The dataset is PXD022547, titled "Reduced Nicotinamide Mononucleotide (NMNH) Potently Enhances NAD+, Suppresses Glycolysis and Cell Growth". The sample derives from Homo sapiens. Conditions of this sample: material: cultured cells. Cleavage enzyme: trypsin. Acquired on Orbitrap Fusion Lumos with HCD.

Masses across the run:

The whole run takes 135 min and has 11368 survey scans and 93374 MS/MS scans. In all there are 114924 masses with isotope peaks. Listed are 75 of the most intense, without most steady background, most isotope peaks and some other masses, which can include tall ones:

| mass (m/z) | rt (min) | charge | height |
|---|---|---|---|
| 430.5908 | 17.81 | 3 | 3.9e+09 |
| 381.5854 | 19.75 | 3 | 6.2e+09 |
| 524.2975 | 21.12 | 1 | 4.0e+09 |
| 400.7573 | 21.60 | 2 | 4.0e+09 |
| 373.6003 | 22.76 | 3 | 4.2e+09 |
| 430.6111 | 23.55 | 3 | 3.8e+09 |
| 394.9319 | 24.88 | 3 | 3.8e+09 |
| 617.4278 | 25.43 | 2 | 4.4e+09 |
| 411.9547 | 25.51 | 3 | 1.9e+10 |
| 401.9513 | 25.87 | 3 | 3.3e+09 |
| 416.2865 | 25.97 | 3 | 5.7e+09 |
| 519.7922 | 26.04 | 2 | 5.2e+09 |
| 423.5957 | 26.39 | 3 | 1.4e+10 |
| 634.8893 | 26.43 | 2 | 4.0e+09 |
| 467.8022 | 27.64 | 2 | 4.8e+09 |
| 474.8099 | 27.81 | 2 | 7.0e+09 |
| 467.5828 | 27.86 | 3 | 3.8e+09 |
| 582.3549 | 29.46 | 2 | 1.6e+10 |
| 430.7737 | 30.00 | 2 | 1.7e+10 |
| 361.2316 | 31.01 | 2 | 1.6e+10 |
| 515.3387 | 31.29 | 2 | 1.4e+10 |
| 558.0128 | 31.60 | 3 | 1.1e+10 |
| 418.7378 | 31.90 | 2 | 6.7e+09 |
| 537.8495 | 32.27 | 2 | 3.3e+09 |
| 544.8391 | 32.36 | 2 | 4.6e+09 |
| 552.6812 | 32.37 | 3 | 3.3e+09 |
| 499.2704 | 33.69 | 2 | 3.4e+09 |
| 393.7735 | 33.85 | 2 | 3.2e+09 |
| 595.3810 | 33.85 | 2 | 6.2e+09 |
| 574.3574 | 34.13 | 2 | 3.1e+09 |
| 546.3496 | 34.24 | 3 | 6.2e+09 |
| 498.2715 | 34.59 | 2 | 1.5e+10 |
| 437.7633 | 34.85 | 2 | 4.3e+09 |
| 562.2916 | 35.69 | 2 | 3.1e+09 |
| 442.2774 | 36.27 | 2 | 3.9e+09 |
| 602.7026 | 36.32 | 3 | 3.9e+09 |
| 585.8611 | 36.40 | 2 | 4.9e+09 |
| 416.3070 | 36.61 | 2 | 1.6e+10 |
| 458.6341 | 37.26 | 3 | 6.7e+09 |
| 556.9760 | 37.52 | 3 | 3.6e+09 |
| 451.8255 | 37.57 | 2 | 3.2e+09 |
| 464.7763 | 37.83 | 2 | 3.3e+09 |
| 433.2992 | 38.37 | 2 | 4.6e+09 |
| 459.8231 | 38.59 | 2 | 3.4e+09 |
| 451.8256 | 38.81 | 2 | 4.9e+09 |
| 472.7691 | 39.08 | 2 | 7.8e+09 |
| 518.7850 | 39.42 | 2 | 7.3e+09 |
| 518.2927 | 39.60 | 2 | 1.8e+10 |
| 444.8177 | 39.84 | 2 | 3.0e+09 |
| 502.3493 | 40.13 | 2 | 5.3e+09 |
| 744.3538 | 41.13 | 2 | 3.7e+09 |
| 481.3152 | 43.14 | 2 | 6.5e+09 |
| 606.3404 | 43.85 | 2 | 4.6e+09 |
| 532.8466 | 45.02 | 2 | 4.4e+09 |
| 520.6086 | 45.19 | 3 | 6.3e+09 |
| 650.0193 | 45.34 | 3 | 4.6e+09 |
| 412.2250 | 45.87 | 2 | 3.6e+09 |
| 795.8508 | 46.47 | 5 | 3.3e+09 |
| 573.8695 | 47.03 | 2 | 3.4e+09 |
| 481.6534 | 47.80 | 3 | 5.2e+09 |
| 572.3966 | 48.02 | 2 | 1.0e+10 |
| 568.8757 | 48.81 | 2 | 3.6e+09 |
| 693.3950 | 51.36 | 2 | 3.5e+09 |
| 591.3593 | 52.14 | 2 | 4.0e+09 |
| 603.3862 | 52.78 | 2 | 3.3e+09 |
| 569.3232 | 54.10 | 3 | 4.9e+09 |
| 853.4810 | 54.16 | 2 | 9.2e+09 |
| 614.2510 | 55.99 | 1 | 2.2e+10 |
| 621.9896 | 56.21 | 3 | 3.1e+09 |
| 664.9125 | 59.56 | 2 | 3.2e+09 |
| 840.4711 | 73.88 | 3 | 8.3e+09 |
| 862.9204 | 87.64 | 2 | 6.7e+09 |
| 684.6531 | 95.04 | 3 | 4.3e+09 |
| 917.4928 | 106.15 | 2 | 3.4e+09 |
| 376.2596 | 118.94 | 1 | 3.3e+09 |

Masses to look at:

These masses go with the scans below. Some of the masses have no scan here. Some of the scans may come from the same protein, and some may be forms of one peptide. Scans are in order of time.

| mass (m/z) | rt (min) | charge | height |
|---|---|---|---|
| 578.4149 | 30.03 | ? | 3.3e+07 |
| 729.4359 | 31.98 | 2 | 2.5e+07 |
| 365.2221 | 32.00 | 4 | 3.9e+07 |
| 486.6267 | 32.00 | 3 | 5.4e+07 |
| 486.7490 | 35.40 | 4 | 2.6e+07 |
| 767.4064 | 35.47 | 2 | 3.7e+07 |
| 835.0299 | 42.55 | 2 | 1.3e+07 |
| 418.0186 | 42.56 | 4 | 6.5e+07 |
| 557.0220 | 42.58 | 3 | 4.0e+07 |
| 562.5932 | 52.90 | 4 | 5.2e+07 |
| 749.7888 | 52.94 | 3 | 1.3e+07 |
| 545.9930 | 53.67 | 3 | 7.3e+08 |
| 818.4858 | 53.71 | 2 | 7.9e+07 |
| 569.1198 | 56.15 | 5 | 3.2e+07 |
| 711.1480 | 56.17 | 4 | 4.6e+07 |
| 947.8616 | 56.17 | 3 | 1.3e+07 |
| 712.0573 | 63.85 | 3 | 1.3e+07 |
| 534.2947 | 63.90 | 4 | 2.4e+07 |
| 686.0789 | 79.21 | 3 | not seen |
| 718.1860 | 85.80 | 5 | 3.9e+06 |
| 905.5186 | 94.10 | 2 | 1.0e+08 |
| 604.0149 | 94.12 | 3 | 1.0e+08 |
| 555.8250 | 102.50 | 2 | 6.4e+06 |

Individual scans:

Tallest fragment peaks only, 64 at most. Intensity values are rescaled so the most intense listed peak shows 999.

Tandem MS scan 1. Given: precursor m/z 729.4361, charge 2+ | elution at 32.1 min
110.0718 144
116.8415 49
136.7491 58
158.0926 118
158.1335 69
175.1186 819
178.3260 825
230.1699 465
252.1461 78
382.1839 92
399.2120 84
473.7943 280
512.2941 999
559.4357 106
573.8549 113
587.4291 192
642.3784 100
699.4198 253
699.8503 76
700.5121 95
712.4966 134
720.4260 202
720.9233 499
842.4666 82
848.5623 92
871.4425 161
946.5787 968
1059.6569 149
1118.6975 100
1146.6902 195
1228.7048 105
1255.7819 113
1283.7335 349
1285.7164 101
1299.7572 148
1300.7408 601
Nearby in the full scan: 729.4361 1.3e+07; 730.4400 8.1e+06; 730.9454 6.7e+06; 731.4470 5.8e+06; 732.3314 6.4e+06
Potential peptides:
#1 (+229.16)-K(+229.16)LMDLSHR (99%)
Protein: Nucleoporin p54 (NUP54, Q7Z3B4)
Annotated peaks: 175.1186 = y(1), 399.2120 = y(3), 512.2941 = y(4), 871.4425 = y(7), 587.4291 = b(1), 700.5121 = b(2), 946.5787 = b(4), 473.7943 = b(4) 2+, 1059.6569 = b(5), 1146.6902 = b(6), 573.8549 = b(6) 2+, 1283.7335 = b(7), 642.3784 = b(7) 2+, 158.0926 = y(1)-NH3, 382.1839 = y(3)-NH3, 559.4357 = a(1), 1118.6975 = a(6), 720.4260 = prec-H2O 2+, 720.9233 = prec-NH3 2+, 110.0718 = H immonium, 230.1699 = tag ion

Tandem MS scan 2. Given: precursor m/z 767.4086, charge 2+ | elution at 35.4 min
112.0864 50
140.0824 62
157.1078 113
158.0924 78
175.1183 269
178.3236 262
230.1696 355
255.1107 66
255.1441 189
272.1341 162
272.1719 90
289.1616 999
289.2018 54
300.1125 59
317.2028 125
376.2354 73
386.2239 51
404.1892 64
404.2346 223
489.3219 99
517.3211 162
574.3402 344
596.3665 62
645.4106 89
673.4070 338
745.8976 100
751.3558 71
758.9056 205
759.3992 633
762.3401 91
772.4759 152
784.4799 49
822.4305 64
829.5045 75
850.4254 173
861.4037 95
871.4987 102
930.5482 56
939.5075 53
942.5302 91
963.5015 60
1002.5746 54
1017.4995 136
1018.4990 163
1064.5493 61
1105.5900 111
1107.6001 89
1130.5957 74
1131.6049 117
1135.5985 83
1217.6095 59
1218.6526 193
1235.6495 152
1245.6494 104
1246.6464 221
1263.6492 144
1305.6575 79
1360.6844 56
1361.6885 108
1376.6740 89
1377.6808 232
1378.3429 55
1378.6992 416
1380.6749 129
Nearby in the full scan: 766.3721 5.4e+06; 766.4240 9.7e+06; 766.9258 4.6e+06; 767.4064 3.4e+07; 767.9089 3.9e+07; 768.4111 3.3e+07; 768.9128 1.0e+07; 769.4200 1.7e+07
Potential peptides:
#1 (+229.16)-SSIGVVGTAEDNR (99%)
Protein: D-dopachrome decarboxylase (DDT, P30046) (or a close relative)
Annotated peaks: 175.1183 = y(1), 289.1616 = y(2), 404.1892 = y(3), 762.3401 = y(7), 861.4037 = y(8), 1017.4995 = y(10), 1130.5957 = y(11), 1217.6095 = y(12), 317.2028 = b(1), 404.2346 = b(2), 517.3211 = b(3), 574.3402 = b(4), 673.4070 = b(5), 772.4759 = b(6), 829.5045 = b(7), 930.5482 = b(8), 1245.6494 = b(11), 157.1078 = y(1)-H2O, 158.0924 = y(1)-NH3, 272.1341 = y(2)-NH3, 386.2239 = b(2)-H2O, 376.2354 = a(2), 489.3219 = a(3), 645.4106 = a(5), 758.9056 = prec-NH3 2+, 112.0864 = R-NH3 immonium, 230.1696 = tag ion, 1018.4990 = y(10) isotope

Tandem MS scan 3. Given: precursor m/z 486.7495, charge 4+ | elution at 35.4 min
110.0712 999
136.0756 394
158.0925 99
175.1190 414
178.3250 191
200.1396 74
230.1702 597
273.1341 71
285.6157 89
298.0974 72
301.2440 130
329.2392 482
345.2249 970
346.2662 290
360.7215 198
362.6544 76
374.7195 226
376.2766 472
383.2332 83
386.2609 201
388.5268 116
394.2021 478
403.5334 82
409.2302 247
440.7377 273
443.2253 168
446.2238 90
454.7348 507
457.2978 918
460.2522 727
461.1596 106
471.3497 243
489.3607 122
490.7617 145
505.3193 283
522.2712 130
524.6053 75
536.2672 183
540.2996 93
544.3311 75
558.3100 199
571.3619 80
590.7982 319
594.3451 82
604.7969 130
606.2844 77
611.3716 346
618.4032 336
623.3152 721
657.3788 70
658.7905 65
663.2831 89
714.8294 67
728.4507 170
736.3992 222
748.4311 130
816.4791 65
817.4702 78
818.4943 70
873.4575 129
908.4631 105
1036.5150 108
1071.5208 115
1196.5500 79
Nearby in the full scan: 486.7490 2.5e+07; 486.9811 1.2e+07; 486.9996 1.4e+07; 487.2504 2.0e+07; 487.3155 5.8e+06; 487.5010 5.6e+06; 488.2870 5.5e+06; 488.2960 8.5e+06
Potential peptides:
#1 (+229.16)-VQPGHC(+57.02)YHLYN(+0.98)GLR (99%)
Protein: ATP-dependent DNA/RNA helicase DHX36 (DHX36, Q9H2U1)
Annotated peaks: 175.1190 = y(1), 345.2249 = y(3), 460.2522 = y(4), 623.3152 = y(5), 736.3992 = y(6), 873.4575 = y(7), 1036.5150 = y(8), 1196.5500 = y(9), 329.2392 = b(1), 457.2978 = b(2), 611.3716 = b(4), 748.4311 = b(5), 374.7195 = b(5) 2+, 908.4631 = b(6), 454.7348 = b(6) 2+, 1071.5208 = b(7), 536.2672 = b(7) 2+, 604.7969 = b(8) 2+, 403.5334 = b(8) 3+, 158.0925 = y(1)-NH3, 443.2253 = y(4)-NH3, 606.2844 = y(5)-NH3, 658.7905 = y(10)-NH3 2+, 594.3451 = b(4)-NH3, 446.2238 = b(6)-NH3 2+, 301.2440 = a(1), 298.0974 = internal HC(+57.02), 461.1596 = internal HC(+57.02)Y, 110.0712 = H immonium, 136.0756 = Y immonium, 230.1702 = tag ion

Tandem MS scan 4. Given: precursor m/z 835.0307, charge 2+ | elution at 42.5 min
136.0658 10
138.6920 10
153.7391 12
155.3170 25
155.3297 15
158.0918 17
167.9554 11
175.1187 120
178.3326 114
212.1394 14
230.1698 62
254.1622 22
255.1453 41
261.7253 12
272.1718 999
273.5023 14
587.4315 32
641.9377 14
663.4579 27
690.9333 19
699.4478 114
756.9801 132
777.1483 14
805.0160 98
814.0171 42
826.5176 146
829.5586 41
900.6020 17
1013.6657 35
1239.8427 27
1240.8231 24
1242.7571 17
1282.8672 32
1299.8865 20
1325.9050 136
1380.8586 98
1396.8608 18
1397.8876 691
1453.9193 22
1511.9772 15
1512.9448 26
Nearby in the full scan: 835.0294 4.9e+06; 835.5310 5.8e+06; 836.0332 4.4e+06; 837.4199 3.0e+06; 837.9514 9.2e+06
Potential peptides:
#1 (+229.16)-K(+229.16)LEALIRDPR (99%)
Protein: Rho-associated protein kinase 2 (ROCK2, O75116)
Annotated peaks: 175.1187 = y(1), 272.1718 = y(2), 587.4315 = b(1), 829.5586 = b(3), 900.6020 = b(4), 1013.6657 = b(5), 1282.8672 = b(7), 641.9377 = b(7) 2+, 1397.8876 = b(8), 699.4478 = b(8) 2+, 158.0918 = y(1)-NH3, 254.1622 = y(2)-H2O, 255.1453 = y(2)-NH3, 1380.8586 = b(8)-NH3, 690.9333 = b(8)-NH3 2+, 826.5176 = prec-NH3 2+, 230.1698 = tag ion

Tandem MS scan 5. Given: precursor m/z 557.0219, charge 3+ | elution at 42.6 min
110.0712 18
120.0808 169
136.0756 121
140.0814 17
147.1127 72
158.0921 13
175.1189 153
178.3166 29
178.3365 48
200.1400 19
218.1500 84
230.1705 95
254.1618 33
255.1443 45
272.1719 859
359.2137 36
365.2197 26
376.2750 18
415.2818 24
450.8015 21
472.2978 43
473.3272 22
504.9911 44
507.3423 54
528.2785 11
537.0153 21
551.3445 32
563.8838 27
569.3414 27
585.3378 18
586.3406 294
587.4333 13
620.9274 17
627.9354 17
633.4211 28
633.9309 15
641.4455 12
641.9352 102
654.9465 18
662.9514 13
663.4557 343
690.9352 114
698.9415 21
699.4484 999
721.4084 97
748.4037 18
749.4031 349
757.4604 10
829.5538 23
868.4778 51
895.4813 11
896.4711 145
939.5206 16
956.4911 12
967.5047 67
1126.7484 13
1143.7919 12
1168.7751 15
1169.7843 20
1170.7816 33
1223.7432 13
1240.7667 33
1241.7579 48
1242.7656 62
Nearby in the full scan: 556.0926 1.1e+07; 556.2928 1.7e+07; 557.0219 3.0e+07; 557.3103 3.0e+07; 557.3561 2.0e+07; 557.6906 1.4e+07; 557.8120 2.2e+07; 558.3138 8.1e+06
The same neutral mass as scan 4, at another charge and at about the same time. Shared peaks include scan 4's b(1), b(3), b(7) 2+, b(8) 2+, y(1) and y(2).
Potential peptides:
#1 (+229.16)-K(+229.16)LEALIRDPR (99%)
Protein: Rho-associated protein kinase 2 (ROCK2, O75116)
Annotated peaks: 175.1189 = y(1), 272.1719 = y(2), 587.4333 = b(1), 829.5538 = b(3), 415.2818 = b(3) 2+, 450.8015 = b(4) 2+, 507.3423 = b(5) 2+, 563.8838 = b(6) 2+, 641.9352 = b(7) 2+, 699.4484 = b(8) 2+, 158.0921 = y(1)-NH3, 254.1618 = y(2)-H2O, 255.1443 = y(2)-NH3, 633.4211 = b(7)-NH3 2+, 690.9352 = b(8)-NH3 2+, 551.3445 = prec-NH3 3+, 230.1705 = tag ion

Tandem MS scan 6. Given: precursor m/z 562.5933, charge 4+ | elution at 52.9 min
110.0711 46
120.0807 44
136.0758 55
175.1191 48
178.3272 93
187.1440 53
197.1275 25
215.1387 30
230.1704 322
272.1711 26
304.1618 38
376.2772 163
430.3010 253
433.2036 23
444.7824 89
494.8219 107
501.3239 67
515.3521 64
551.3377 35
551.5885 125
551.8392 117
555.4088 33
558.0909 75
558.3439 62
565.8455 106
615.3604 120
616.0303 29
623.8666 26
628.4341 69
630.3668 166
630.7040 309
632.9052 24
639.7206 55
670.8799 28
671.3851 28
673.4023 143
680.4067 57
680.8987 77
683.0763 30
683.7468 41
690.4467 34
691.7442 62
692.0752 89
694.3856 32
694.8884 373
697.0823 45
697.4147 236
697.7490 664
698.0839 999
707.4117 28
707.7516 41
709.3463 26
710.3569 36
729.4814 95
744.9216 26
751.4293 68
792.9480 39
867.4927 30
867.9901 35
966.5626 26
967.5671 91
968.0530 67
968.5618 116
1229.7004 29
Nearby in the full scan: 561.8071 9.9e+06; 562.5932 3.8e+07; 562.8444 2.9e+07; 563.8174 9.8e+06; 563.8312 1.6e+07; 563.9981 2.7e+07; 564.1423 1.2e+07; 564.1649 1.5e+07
Potential peptides:
#1 (+229.16)-TAK(+229.16)ELEEEITLRK(+229.16) (99%)
Protein: Rho-associated protein kinase 2 (ROCK2, O75116)
Annotated peaks: 376.2772 = y(1), 430.3010 = y(5) 2+, 494.8219 = y(6) 2+, 623.8666 = y(8) 2+, 680.4067 = y(9) 2+, 744.9216 = y(10) 2+, 639.7206 = y(12) 3+, 444.7824 = b(4) 2+, 501.3239 = b(5) 2+, 565.8455 = b(6) 2+, 630.3668 = b(7) 2+, 694.8884 = b(8) 2+, 751.4293 = b(9) 2+, 515.3521 = y(2)-NH3, 628.4341 = y(3)-NH3, 729.4814 = y(4)-NH3, 1229.7004 = y(8)-NH3, 792.9480 = b(10)-H2O 2+, 558.0909 = prec-H2O 4+, 558.3439 = internal AK(+229.16)E, 230.1704 = tag ion

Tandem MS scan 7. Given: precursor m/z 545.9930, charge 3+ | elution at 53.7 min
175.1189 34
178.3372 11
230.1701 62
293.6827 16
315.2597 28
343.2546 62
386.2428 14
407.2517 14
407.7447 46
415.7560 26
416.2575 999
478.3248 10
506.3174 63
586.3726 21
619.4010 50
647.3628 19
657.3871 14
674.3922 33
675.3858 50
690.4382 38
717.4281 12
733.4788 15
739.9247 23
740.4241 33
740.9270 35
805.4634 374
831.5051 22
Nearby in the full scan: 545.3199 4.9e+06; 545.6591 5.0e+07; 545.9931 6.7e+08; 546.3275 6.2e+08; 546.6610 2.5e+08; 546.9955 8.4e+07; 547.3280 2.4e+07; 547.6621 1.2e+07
Potential peptides:
#1 (+229.16)-LYLADPMK(+229.16)AR (99%)
Protein: Signal recognition particle 9 kDa protein (SRP9, P49458)
Annotated peaks: 175.1189 = y(1), 831.5051 = y(5), 416.2575 = y(5) 2+, 647.3628 = y(9) 2+, 343.2546 = b(1), 506.3174 = b(2), 619.4010 = b(3), 690.4382 = b(4), 805.4634 = b(5), 717.4281 = y(4)-NH3, 407.7447 = y(5)-NH3 2+, 315.2597 = a(1), 478.3248 = a(2), 230.1701 = tag ion

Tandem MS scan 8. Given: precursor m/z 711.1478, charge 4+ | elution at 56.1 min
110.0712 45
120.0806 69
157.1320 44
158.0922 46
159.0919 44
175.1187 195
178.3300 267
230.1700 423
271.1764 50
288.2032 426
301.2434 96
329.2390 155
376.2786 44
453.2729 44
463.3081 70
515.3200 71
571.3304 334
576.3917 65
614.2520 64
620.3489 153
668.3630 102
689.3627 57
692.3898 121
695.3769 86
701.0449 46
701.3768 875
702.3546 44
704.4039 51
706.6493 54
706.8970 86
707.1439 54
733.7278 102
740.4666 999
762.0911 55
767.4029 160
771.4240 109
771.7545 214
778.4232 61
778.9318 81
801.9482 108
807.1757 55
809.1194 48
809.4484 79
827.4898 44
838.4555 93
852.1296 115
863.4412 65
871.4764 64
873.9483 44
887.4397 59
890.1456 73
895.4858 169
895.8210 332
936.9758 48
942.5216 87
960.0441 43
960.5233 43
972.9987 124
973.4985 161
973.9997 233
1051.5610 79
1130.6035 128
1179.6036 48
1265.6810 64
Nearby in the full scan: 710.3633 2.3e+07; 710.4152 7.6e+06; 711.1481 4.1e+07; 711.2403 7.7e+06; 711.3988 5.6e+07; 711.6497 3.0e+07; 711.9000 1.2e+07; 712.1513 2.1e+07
Potential peptides:
#1 (+229.16)-VWHDK(+229.16)DK(+229.16)DTSSDPLLELR (99%)
Protein: WD repeat-containing protein 74 (WDR74, Q6RFH5)
Annotated peaks: 175.1187 = y(1), 288.2032 = y(2), 740.4666 = y(6), 942.5216 = y(8), 1130.6035 = y(10), 801.9482 = y(12) 2+, 692.3898 = y(14) 3+, 838.4555 = y(17) 3+, 329.2390 = b(1), 515.3200 = b(2), 767.4029 = b(4), 620.3489 = b(6) 2+, 571.3304 = b(8) 3+, 1051.5610 = b(12) 2+, 701.3768 = b(12) 3+, 733.7278 = b(13) 3+, 771.4240 = b(14) 3+, 809.1194 = b(15) 3+, 852.1296 = b(16) 3+, 158.0922 = y(1)-NH3, 271.1764 = y(2)-NH3, 301.2434 = a(1), 706.6493 = prec-H2O 4+, 706.8970 = prec-NH3 4+, 453.2729 = internal PLLE, 689.3627 = internal DK(+229.16)DT, 110.0712 = H immonium, 159.0919 = W immonium, 230.1700 = tag ion, 707.1439 = prec-NH3 4+ isotope, 771.7545 = b(14) 3+ isotope, 809.4484 = b(15) 3+ isotope

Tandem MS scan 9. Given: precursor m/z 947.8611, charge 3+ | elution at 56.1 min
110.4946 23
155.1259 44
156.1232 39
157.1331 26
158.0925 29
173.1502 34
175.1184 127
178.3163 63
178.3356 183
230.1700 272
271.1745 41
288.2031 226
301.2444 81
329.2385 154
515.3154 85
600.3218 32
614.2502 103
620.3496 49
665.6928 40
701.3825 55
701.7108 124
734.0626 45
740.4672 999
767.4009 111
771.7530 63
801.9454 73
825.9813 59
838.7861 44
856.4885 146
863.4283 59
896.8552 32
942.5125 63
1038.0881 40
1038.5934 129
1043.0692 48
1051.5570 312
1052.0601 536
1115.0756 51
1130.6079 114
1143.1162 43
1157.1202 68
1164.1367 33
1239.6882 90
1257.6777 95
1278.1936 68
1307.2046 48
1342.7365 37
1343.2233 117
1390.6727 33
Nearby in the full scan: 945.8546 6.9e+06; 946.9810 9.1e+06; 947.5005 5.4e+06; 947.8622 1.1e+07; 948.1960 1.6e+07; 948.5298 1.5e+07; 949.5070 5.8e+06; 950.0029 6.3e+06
Same neutral mass as scan 8, at another charge and at about the same time. The peaks in common include that scan's b(6) 2+, b(12) 2+, y(1), y(2), y(6), y(8), y(10) and y(12) 2+.
Potential peptides:
#1 (+229.16)-VWHDK(+229.16)DK(+229.16)DTSSDPLLELR (99%)
Protein: WD repeat-containing protein 74 (WDR74, Q6RFH5)
Annotated peaks: 175.1184 = y(1), 288.2031 = y(2), 740.4672 = y(6), 942.5125 = y(8), 1130.6079 = y(10), 801.9454 = y(12) 2+, 1038.0881 = y(14) 2+, 1164.1367 = y(16) 2+, 329.2385 = b(1), 515.3154 = b(2), 767.4009 = b(4), 1239.6882 = b(6), 620.3496 = b(6) 2+, 856.4885 = b(8) 2+, 1051.5570 = b(12) 2+, 158.0925 = y(1)-NH3, 271.1745 = y(2)-NH3, 301.2444 = a(1), 230.1700 = tag ion, 1052.0601 = b(12) 2+ isotope

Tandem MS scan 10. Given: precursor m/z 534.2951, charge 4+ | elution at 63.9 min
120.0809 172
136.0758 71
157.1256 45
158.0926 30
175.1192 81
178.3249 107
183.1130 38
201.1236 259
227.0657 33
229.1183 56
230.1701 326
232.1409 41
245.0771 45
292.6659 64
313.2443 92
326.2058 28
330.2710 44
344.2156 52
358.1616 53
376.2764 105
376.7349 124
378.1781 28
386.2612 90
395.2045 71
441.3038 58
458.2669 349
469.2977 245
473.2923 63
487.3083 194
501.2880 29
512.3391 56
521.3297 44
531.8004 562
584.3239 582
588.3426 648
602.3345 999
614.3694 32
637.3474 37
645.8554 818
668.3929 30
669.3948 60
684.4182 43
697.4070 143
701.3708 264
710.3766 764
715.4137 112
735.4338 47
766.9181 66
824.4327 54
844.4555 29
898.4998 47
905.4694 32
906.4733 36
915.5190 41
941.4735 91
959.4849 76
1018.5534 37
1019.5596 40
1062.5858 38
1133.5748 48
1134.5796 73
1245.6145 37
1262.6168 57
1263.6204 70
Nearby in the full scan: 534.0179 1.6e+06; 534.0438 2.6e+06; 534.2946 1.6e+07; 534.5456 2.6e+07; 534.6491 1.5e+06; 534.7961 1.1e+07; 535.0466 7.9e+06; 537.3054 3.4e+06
Potential peptides:
#1 EK(+229.16)DLEDLFYK(+229.16)YGR (99%)
Protein: Serine/arginine-rich splicing factor 9 (SRSF9, Q13242)
Annotated peaks: 175.1192 = y(1), 232.1409 = y(2), 395.2045 = y(3), 376.7349 = y(4) 2+, 915.5190 = y(5), 458.2669 = y(5) 2+, 1062.5858 = y(6), 531.8004 = y(6) 2+, 588.3426 = y(7) 2+, 645.8554 = y(8) 2+, 710.3766 = y(9) 2+, 766.9181 = y(10) 2+, 824.4327 = y(11) 2+, 487.3083 = b(2), 602.3345 = b(3), 715.4137 = b(4), 844.4555 = b(5), 959.4849 = b(6), 158.0926 = y(1)-NH3, 378.1781 = y(3)-NH3, 735.4338 = y(4)-NH3, 898.4998 = y(5)-NH3, 637.3474 = y(8)-NH3 2+, 701.3708 = y(9)-H2O 2+, 469.2977 = b(2)-H2O, 584.3239 = b(3)-H2O, 292.6659 = b(3)-H2O 2+, 697.4070 = b(4)-H2O, 941.4735 = b(6)-H2O, 201.1236 = internal DL-CO, 227.0657 = internal ED-H2O, 229.1183 = internal DL, 245.0771 = internal ED, 358.1616 = internal DLE, 473.2923 = internal K(+229.16)D, 521.3297 = internal YK(+229.16), 668.3929 = internal FYK(+229.16), 120.0809 = F immonium, 136.0758 = Y immonium, 230.1701 = tag ion

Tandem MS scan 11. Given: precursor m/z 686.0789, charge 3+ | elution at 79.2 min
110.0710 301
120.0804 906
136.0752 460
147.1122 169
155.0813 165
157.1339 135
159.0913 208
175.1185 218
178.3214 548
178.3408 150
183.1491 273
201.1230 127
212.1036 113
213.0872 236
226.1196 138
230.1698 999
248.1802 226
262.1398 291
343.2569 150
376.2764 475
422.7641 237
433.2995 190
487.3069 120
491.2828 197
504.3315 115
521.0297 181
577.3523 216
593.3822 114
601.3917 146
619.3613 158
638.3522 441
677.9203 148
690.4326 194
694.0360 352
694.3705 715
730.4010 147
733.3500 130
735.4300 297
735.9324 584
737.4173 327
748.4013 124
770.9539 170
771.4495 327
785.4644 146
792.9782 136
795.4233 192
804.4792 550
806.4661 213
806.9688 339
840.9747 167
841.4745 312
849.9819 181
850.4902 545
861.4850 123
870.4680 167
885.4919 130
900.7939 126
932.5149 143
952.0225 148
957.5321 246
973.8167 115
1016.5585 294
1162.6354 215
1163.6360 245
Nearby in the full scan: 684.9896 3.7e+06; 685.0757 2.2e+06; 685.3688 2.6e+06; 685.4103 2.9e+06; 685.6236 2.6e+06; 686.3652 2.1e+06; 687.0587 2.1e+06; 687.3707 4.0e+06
Potential peptides: unknown

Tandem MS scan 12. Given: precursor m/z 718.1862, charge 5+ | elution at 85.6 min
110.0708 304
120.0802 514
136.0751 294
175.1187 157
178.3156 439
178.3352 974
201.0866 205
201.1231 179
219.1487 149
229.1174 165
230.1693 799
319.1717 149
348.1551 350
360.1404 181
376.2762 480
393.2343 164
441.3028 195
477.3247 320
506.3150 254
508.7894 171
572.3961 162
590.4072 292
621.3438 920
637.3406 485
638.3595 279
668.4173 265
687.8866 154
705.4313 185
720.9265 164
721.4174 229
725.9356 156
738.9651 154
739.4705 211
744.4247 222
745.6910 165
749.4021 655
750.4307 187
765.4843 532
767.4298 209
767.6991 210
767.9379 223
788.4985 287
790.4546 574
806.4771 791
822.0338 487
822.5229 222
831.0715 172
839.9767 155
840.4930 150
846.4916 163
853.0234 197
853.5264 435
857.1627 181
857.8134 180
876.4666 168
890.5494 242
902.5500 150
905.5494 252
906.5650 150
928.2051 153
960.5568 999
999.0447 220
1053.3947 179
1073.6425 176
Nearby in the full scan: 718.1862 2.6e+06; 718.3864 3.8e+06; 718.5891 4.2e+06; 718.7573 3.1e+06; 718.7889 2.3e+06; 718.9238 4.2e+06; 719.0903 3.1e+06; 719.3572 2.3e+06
Potential peptides:
#1 (+229.16)-YLDQM(+15.99)EDLYEDFHIVK(+229.16)LPLLPHEVR (99%)
Protein: ATPase GET3 (GET3, O43681)
Annotated peaks: 175.1187 = y(1), 637.3406 = y(5), 319.1717 = y(5) 2+, 750.4307 = y(6), 960.5568 = y(8), 1073.6425 = y(9), 765.4843 = y(11) 2+, 822.0338 = y(12) 2+, 890.5494 = y(13) 2+, 393.2343 = b(1), 506.3150 = b(2), 621.3438 = b(3), 749.4021 = b(4), 876.4666 = b(17) 3+, 846.4916 = y(7)-NH3, 110.0708 = H immonium, 120.0802 = F immonium, 136.0751 = Y immonium, 230.1693 = tag ion

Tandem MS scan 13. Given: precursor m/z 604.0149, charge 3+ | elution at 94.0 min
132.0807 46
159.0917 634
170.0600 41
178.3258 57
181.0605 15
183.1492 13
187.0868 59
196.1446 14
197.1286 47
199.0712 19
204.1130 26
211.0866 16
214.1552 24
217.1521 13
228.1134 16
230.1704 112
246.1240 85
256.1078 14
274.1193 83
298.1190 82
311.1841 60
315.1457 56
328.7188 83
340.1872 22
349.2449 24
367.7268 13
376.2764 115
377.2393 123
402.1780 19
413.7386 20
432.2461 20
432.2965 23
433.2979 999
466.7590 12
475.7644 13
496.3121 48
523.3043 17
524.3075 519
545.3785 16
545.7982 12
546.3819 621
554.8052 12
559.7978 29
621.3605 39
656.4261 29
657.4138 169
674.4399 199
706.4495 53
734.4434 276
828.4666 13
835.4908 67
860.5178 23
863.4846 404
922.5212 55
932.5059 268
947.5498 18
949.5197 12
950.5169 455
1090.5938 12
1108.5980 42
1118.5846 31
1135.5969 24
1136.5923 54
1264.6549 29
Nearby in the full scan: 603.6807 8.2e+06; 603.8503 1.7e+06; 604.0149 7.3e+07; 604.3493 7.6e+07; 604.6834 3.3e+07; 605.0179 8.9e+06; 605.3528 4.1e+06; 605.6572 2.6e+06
Potential peptides:
#1 (+229.16)-FFPLESWQIGK(+229.16) (99%)
Protein: D-dopachrome decarboxylase (DDT, P30046)
Annotated peaks: 376.2764 = y(1), 433.2979 = y(2), 217.1521 = y(2) 2+, 546.3819 = y(3), 674.4399 = y(4), 860.5178 = y(5), 947.5498 = y(6), 377.2393 = b(1), 524.3075 = b(2), 621.3605 = b(3), 734.4434 = b(4), 863.4846 = b(5), 950.5169 = b(6), 1136.5923 = b(7), 1264.6549 = b(8), 656.4261 = y(4)-H2O, 657.4138 = y(4)-NH3, 932.5059 = b(6)-H2O, 1118.5846 = b(7)-H2O, 349.2449 = a(1), 496.3121 = a(2), 706.4495 = a(4), 835.4908 = a(5), 922.5212 = a(6), 1108.5980 = a(7), 246.1240 = internal SW-CO, 256.1078 = internal SW-H2O, 274.1193 = internal SW, 315.1457 = internal WQ, 340.1872 = internal PLE, 402.1780 = internal SWQ, 159.0917 = W immonium, 230.1704 = tag ion

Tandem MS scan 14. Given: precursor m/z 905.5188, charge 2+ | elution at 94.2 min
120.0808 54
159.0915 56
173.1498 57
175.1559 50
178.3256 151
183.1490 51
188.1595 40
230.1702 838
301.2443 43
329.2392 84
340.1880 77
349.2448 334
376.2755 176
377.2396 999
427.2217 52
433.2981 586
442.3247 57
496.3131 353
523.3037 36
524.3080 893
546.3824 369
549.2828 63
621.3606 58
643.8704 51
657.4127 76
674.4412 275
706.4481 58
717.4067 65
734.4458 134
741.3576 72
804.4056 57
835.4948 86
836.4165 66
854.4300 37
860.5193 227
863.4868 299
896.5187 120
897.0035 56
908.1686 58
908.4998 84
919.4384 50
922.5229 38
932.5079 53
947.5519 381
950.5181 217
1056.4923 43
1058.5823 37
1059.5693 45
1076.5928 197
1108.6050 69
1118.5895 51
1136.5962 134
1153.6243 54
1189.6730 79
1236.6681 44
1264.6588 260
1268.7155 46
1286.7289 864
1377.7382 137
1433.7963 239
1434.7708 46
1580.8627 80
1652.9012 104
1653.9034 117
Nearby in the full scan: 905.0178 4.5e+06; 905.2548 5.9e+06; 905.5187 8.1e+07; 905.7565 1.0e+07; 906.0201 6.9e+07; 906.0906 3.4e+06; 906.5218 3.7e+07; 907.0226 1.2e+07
The same neutral mass as scan 13, at another charge and at about the same time. Shared peaks include scan 13's b(7), b(8), y(1), y(2), y(3), y(4), y(5) and y(6).
Potential peptides:
#1 (+229.16)-FFPLESWQIGK(+229.16) (99%)
Protein: D-dopachrome decarboxylase (DDT, P30046)
Annotated peaks: 376.2755 = y(1), 433.2981 = y(2), 546.3824 = y(3), 674.4412 = y(4), 860.5193 = y(5), 947.5519 = y(6), 1076.5928 = y(7), 1189.6730 = y(8), 1286.7289 = y(9), 643.8704 = y(9) 2+, 1433.7963 = y(10), 717.4067 = y(10) 2+, 377.2396 = b(1), 524.3080 = b(2), 621.3606 = b(3), 734.4458 = b(4), 863.4868 = b(5), 950.5181 = b(6), 1136.5962 = b(7), 1264.6588 = b(8), 1377.7382 = b(9), 1434.7708 = b(10), 657.4127 = y(4)-NH3, 1058.5823 = y(7)-H2O, 1059.5693 = y(7)-NH3, 1268.7155 = y(9)-H2O, 932.5079 = b(6)-H2O, 1118.5895 = b(7)-H2O, 349.2448 = a(1), 496.3131 = a(2), 706.4481 = a(4), 835.4948 = a(5), 922.5229 = a(6), 1108.6050 = a(7), 1236.6681 = a(8), 896.5187 = prec-H2O 2+, 897.0035 = prec-NH3 2+, 340.1880 = internal PLE, 427.2217 = internal PLES, 741.3576 = internal PLESWQ, 120.0808 = F immonium, 159.0915 = W immonium, 230.1702 = tag ion

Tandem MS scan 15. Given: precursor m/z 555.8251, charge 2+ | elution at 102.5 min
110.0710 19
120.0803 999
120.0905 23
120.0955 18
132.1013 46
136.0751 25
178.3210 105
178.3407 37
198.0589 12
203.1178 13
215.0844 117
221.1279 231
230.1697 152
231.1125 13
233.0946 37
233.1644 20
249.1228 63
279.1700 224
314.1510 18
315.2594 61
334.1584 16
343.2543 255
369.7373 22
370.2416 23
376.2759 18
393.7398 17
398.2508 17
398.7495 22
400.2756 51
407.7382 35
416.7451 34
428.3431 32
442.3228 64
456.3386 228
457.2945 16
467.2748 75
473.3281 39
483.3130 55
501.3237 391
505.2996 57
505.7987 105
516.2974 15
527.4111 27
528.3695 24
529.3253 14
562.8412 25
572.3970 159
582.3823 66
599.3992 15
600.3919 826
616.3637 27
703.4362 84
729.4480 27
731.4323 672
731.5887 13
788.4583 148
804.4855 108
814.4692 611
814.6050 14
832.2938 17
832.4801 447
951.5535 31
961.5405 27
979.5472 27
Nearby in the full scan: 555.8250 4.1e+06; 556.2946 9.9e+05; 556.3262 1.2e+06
Potential peptides:
#1 (+229.16)-IGTVMTFL (99%)
Protein: D-dopachrome decarboxylase (DDT, P30046)
Annotated peaks: 132.1013 = y(1), 279.1700 = y(2), 343.2543 = b(1), 400.2756 = b(2), 501.3237 = b(3), 600.3919 = b(4), 731.4323 = b(5), 832.4801 = b(6), 979.5472 = b(7), 483.3130 = b(3)-H2O, 582.3823 = b(4)-H2O, 814.4692 = b(6)-H2O, 961.5405 = b(7)-H2O, 315.2594 = a(1), 473.3281 = a(3), 572.3970 = a(4), 703.4362 = a(5), 804.4855 = a(6), 951.5535 = a(7), 215.0844 = internal MT-H2O, 221.1279 = internal TF-CO, 231.1125 = internal TF-H2O, 233.0946 = internal MT, 249.1228 = internal TF, 120.0803 = F immonium, 230.1697 = tag ion

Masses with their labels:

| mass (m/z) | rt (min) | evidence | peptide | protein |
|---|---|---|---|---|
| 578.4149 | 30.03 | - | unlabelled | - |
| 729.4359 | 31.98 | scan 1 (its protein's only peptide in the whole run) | (+229.16)-K(+229.16)LMDLSHR | NUP54 (rests on one peptide) |
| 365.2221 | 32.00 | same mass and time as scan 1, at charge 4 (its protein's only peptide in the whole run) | (+229.16)-K(+229.16)LMDLSHR | NUP54 (rests on one peptide) |
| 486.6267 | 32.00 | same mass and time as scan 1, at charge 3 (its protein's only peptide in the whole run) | (+229.16)-K(+229.16)LMDLSHR | NUP54 (rests on one peptide) |
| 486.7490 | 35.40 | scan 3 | (+229.16)-VQPGHC(+57.02)YHLYN(+0.98)GLR | DHX36 |
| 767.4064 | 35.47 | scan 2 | (+229.16)-SSIGVVGTAEDNR | DDT (or a close relative) |
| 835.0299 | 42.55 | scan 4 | (+229.16)-K(+229.16)LEALIRDPR | ROCK2 |
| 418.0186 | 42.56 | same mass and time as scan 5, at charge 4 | (+229.16)-K(+229.16)LEALIRDPR | ROCK2 |
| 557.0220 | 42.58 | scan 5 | (+229.16)-K(+229.16)LEALIRDPR | ROCK2 |
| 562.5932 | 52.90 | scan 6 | (+229.16)-TAK(+229.16)ELEEEITLRK(+229.16) | ROCK2 |
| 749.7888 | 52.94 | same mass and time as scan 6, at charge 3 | (+229.16)-TAK(+229.16)ELEEEITLRK(+229.16) | ROCK2 |
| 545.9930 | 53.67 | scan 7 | (+229.16)-LYLADPMK(+229.16)AR | SRP9 |
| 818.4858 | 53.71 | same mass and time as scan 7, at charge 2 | (+229.16)-LYLADPMK(+229.16)AR | SRP9 |
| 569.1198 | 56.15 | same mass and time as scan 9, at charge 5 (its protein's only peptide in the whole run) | (+229.16)-VWHDK(+229.16)DK(+229.16)DTSSDPLLELR | WDR74 (rests on one peptide) |
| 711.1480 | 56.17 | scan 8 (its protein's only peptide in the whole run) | (+229.16)-VWHDK(+229.16)DK(+229.16)DTSSDPLLELR | WDR74 (rests on one peptide) |
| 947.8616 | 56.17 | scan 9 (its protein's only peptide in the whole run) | (+229.16)-VWHDK(+229.16)DK(+229.16)DTSSDPLLELR | WDR74 (rests on one peptide) |
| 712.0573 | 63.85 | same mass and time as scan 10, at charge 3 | EK(+229.16)DLEDLFYK(+229.16)YGR | SRSF9 |
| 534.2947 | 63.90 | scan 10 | EK(+229.16)DLEDLFYK(+229.16)YGR | SRSF9 |
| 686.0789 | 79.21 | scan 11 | unlabelled | - |
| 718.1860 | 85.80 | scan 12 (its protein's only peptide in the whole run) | (+229.16)-YLDQM(+15.99)EDLYEDFHIVK(+229.16)LPLLPHEVR | GET3 (rests on one peptide) |
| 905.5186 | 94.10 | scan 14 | (+229.16)-FFPLESWQIGK(+229.16) | DDT |
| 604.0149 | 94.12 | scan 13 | (+229.16)-FFPLESWQIGK(+229.16) | DDT |
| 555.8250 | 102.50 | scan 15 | (+229.16)-IGTVMTFL | DDT |

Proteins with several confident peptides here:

- Scans 2, 13, 14 and 15: 3 peptides of D-dopachrome decarboxylase (DDT, P30046). These scans cover residues 63-75 and 100-118 of its 118 residues. 1 of the peptides could also come from a close relative.
- Scans 4, 5 and 6: 2 peptides of Rho-associated protein kinase 2 (ROCK2, O75116). These scans cover residues 29-38 and 480-492 of its 1388 residues.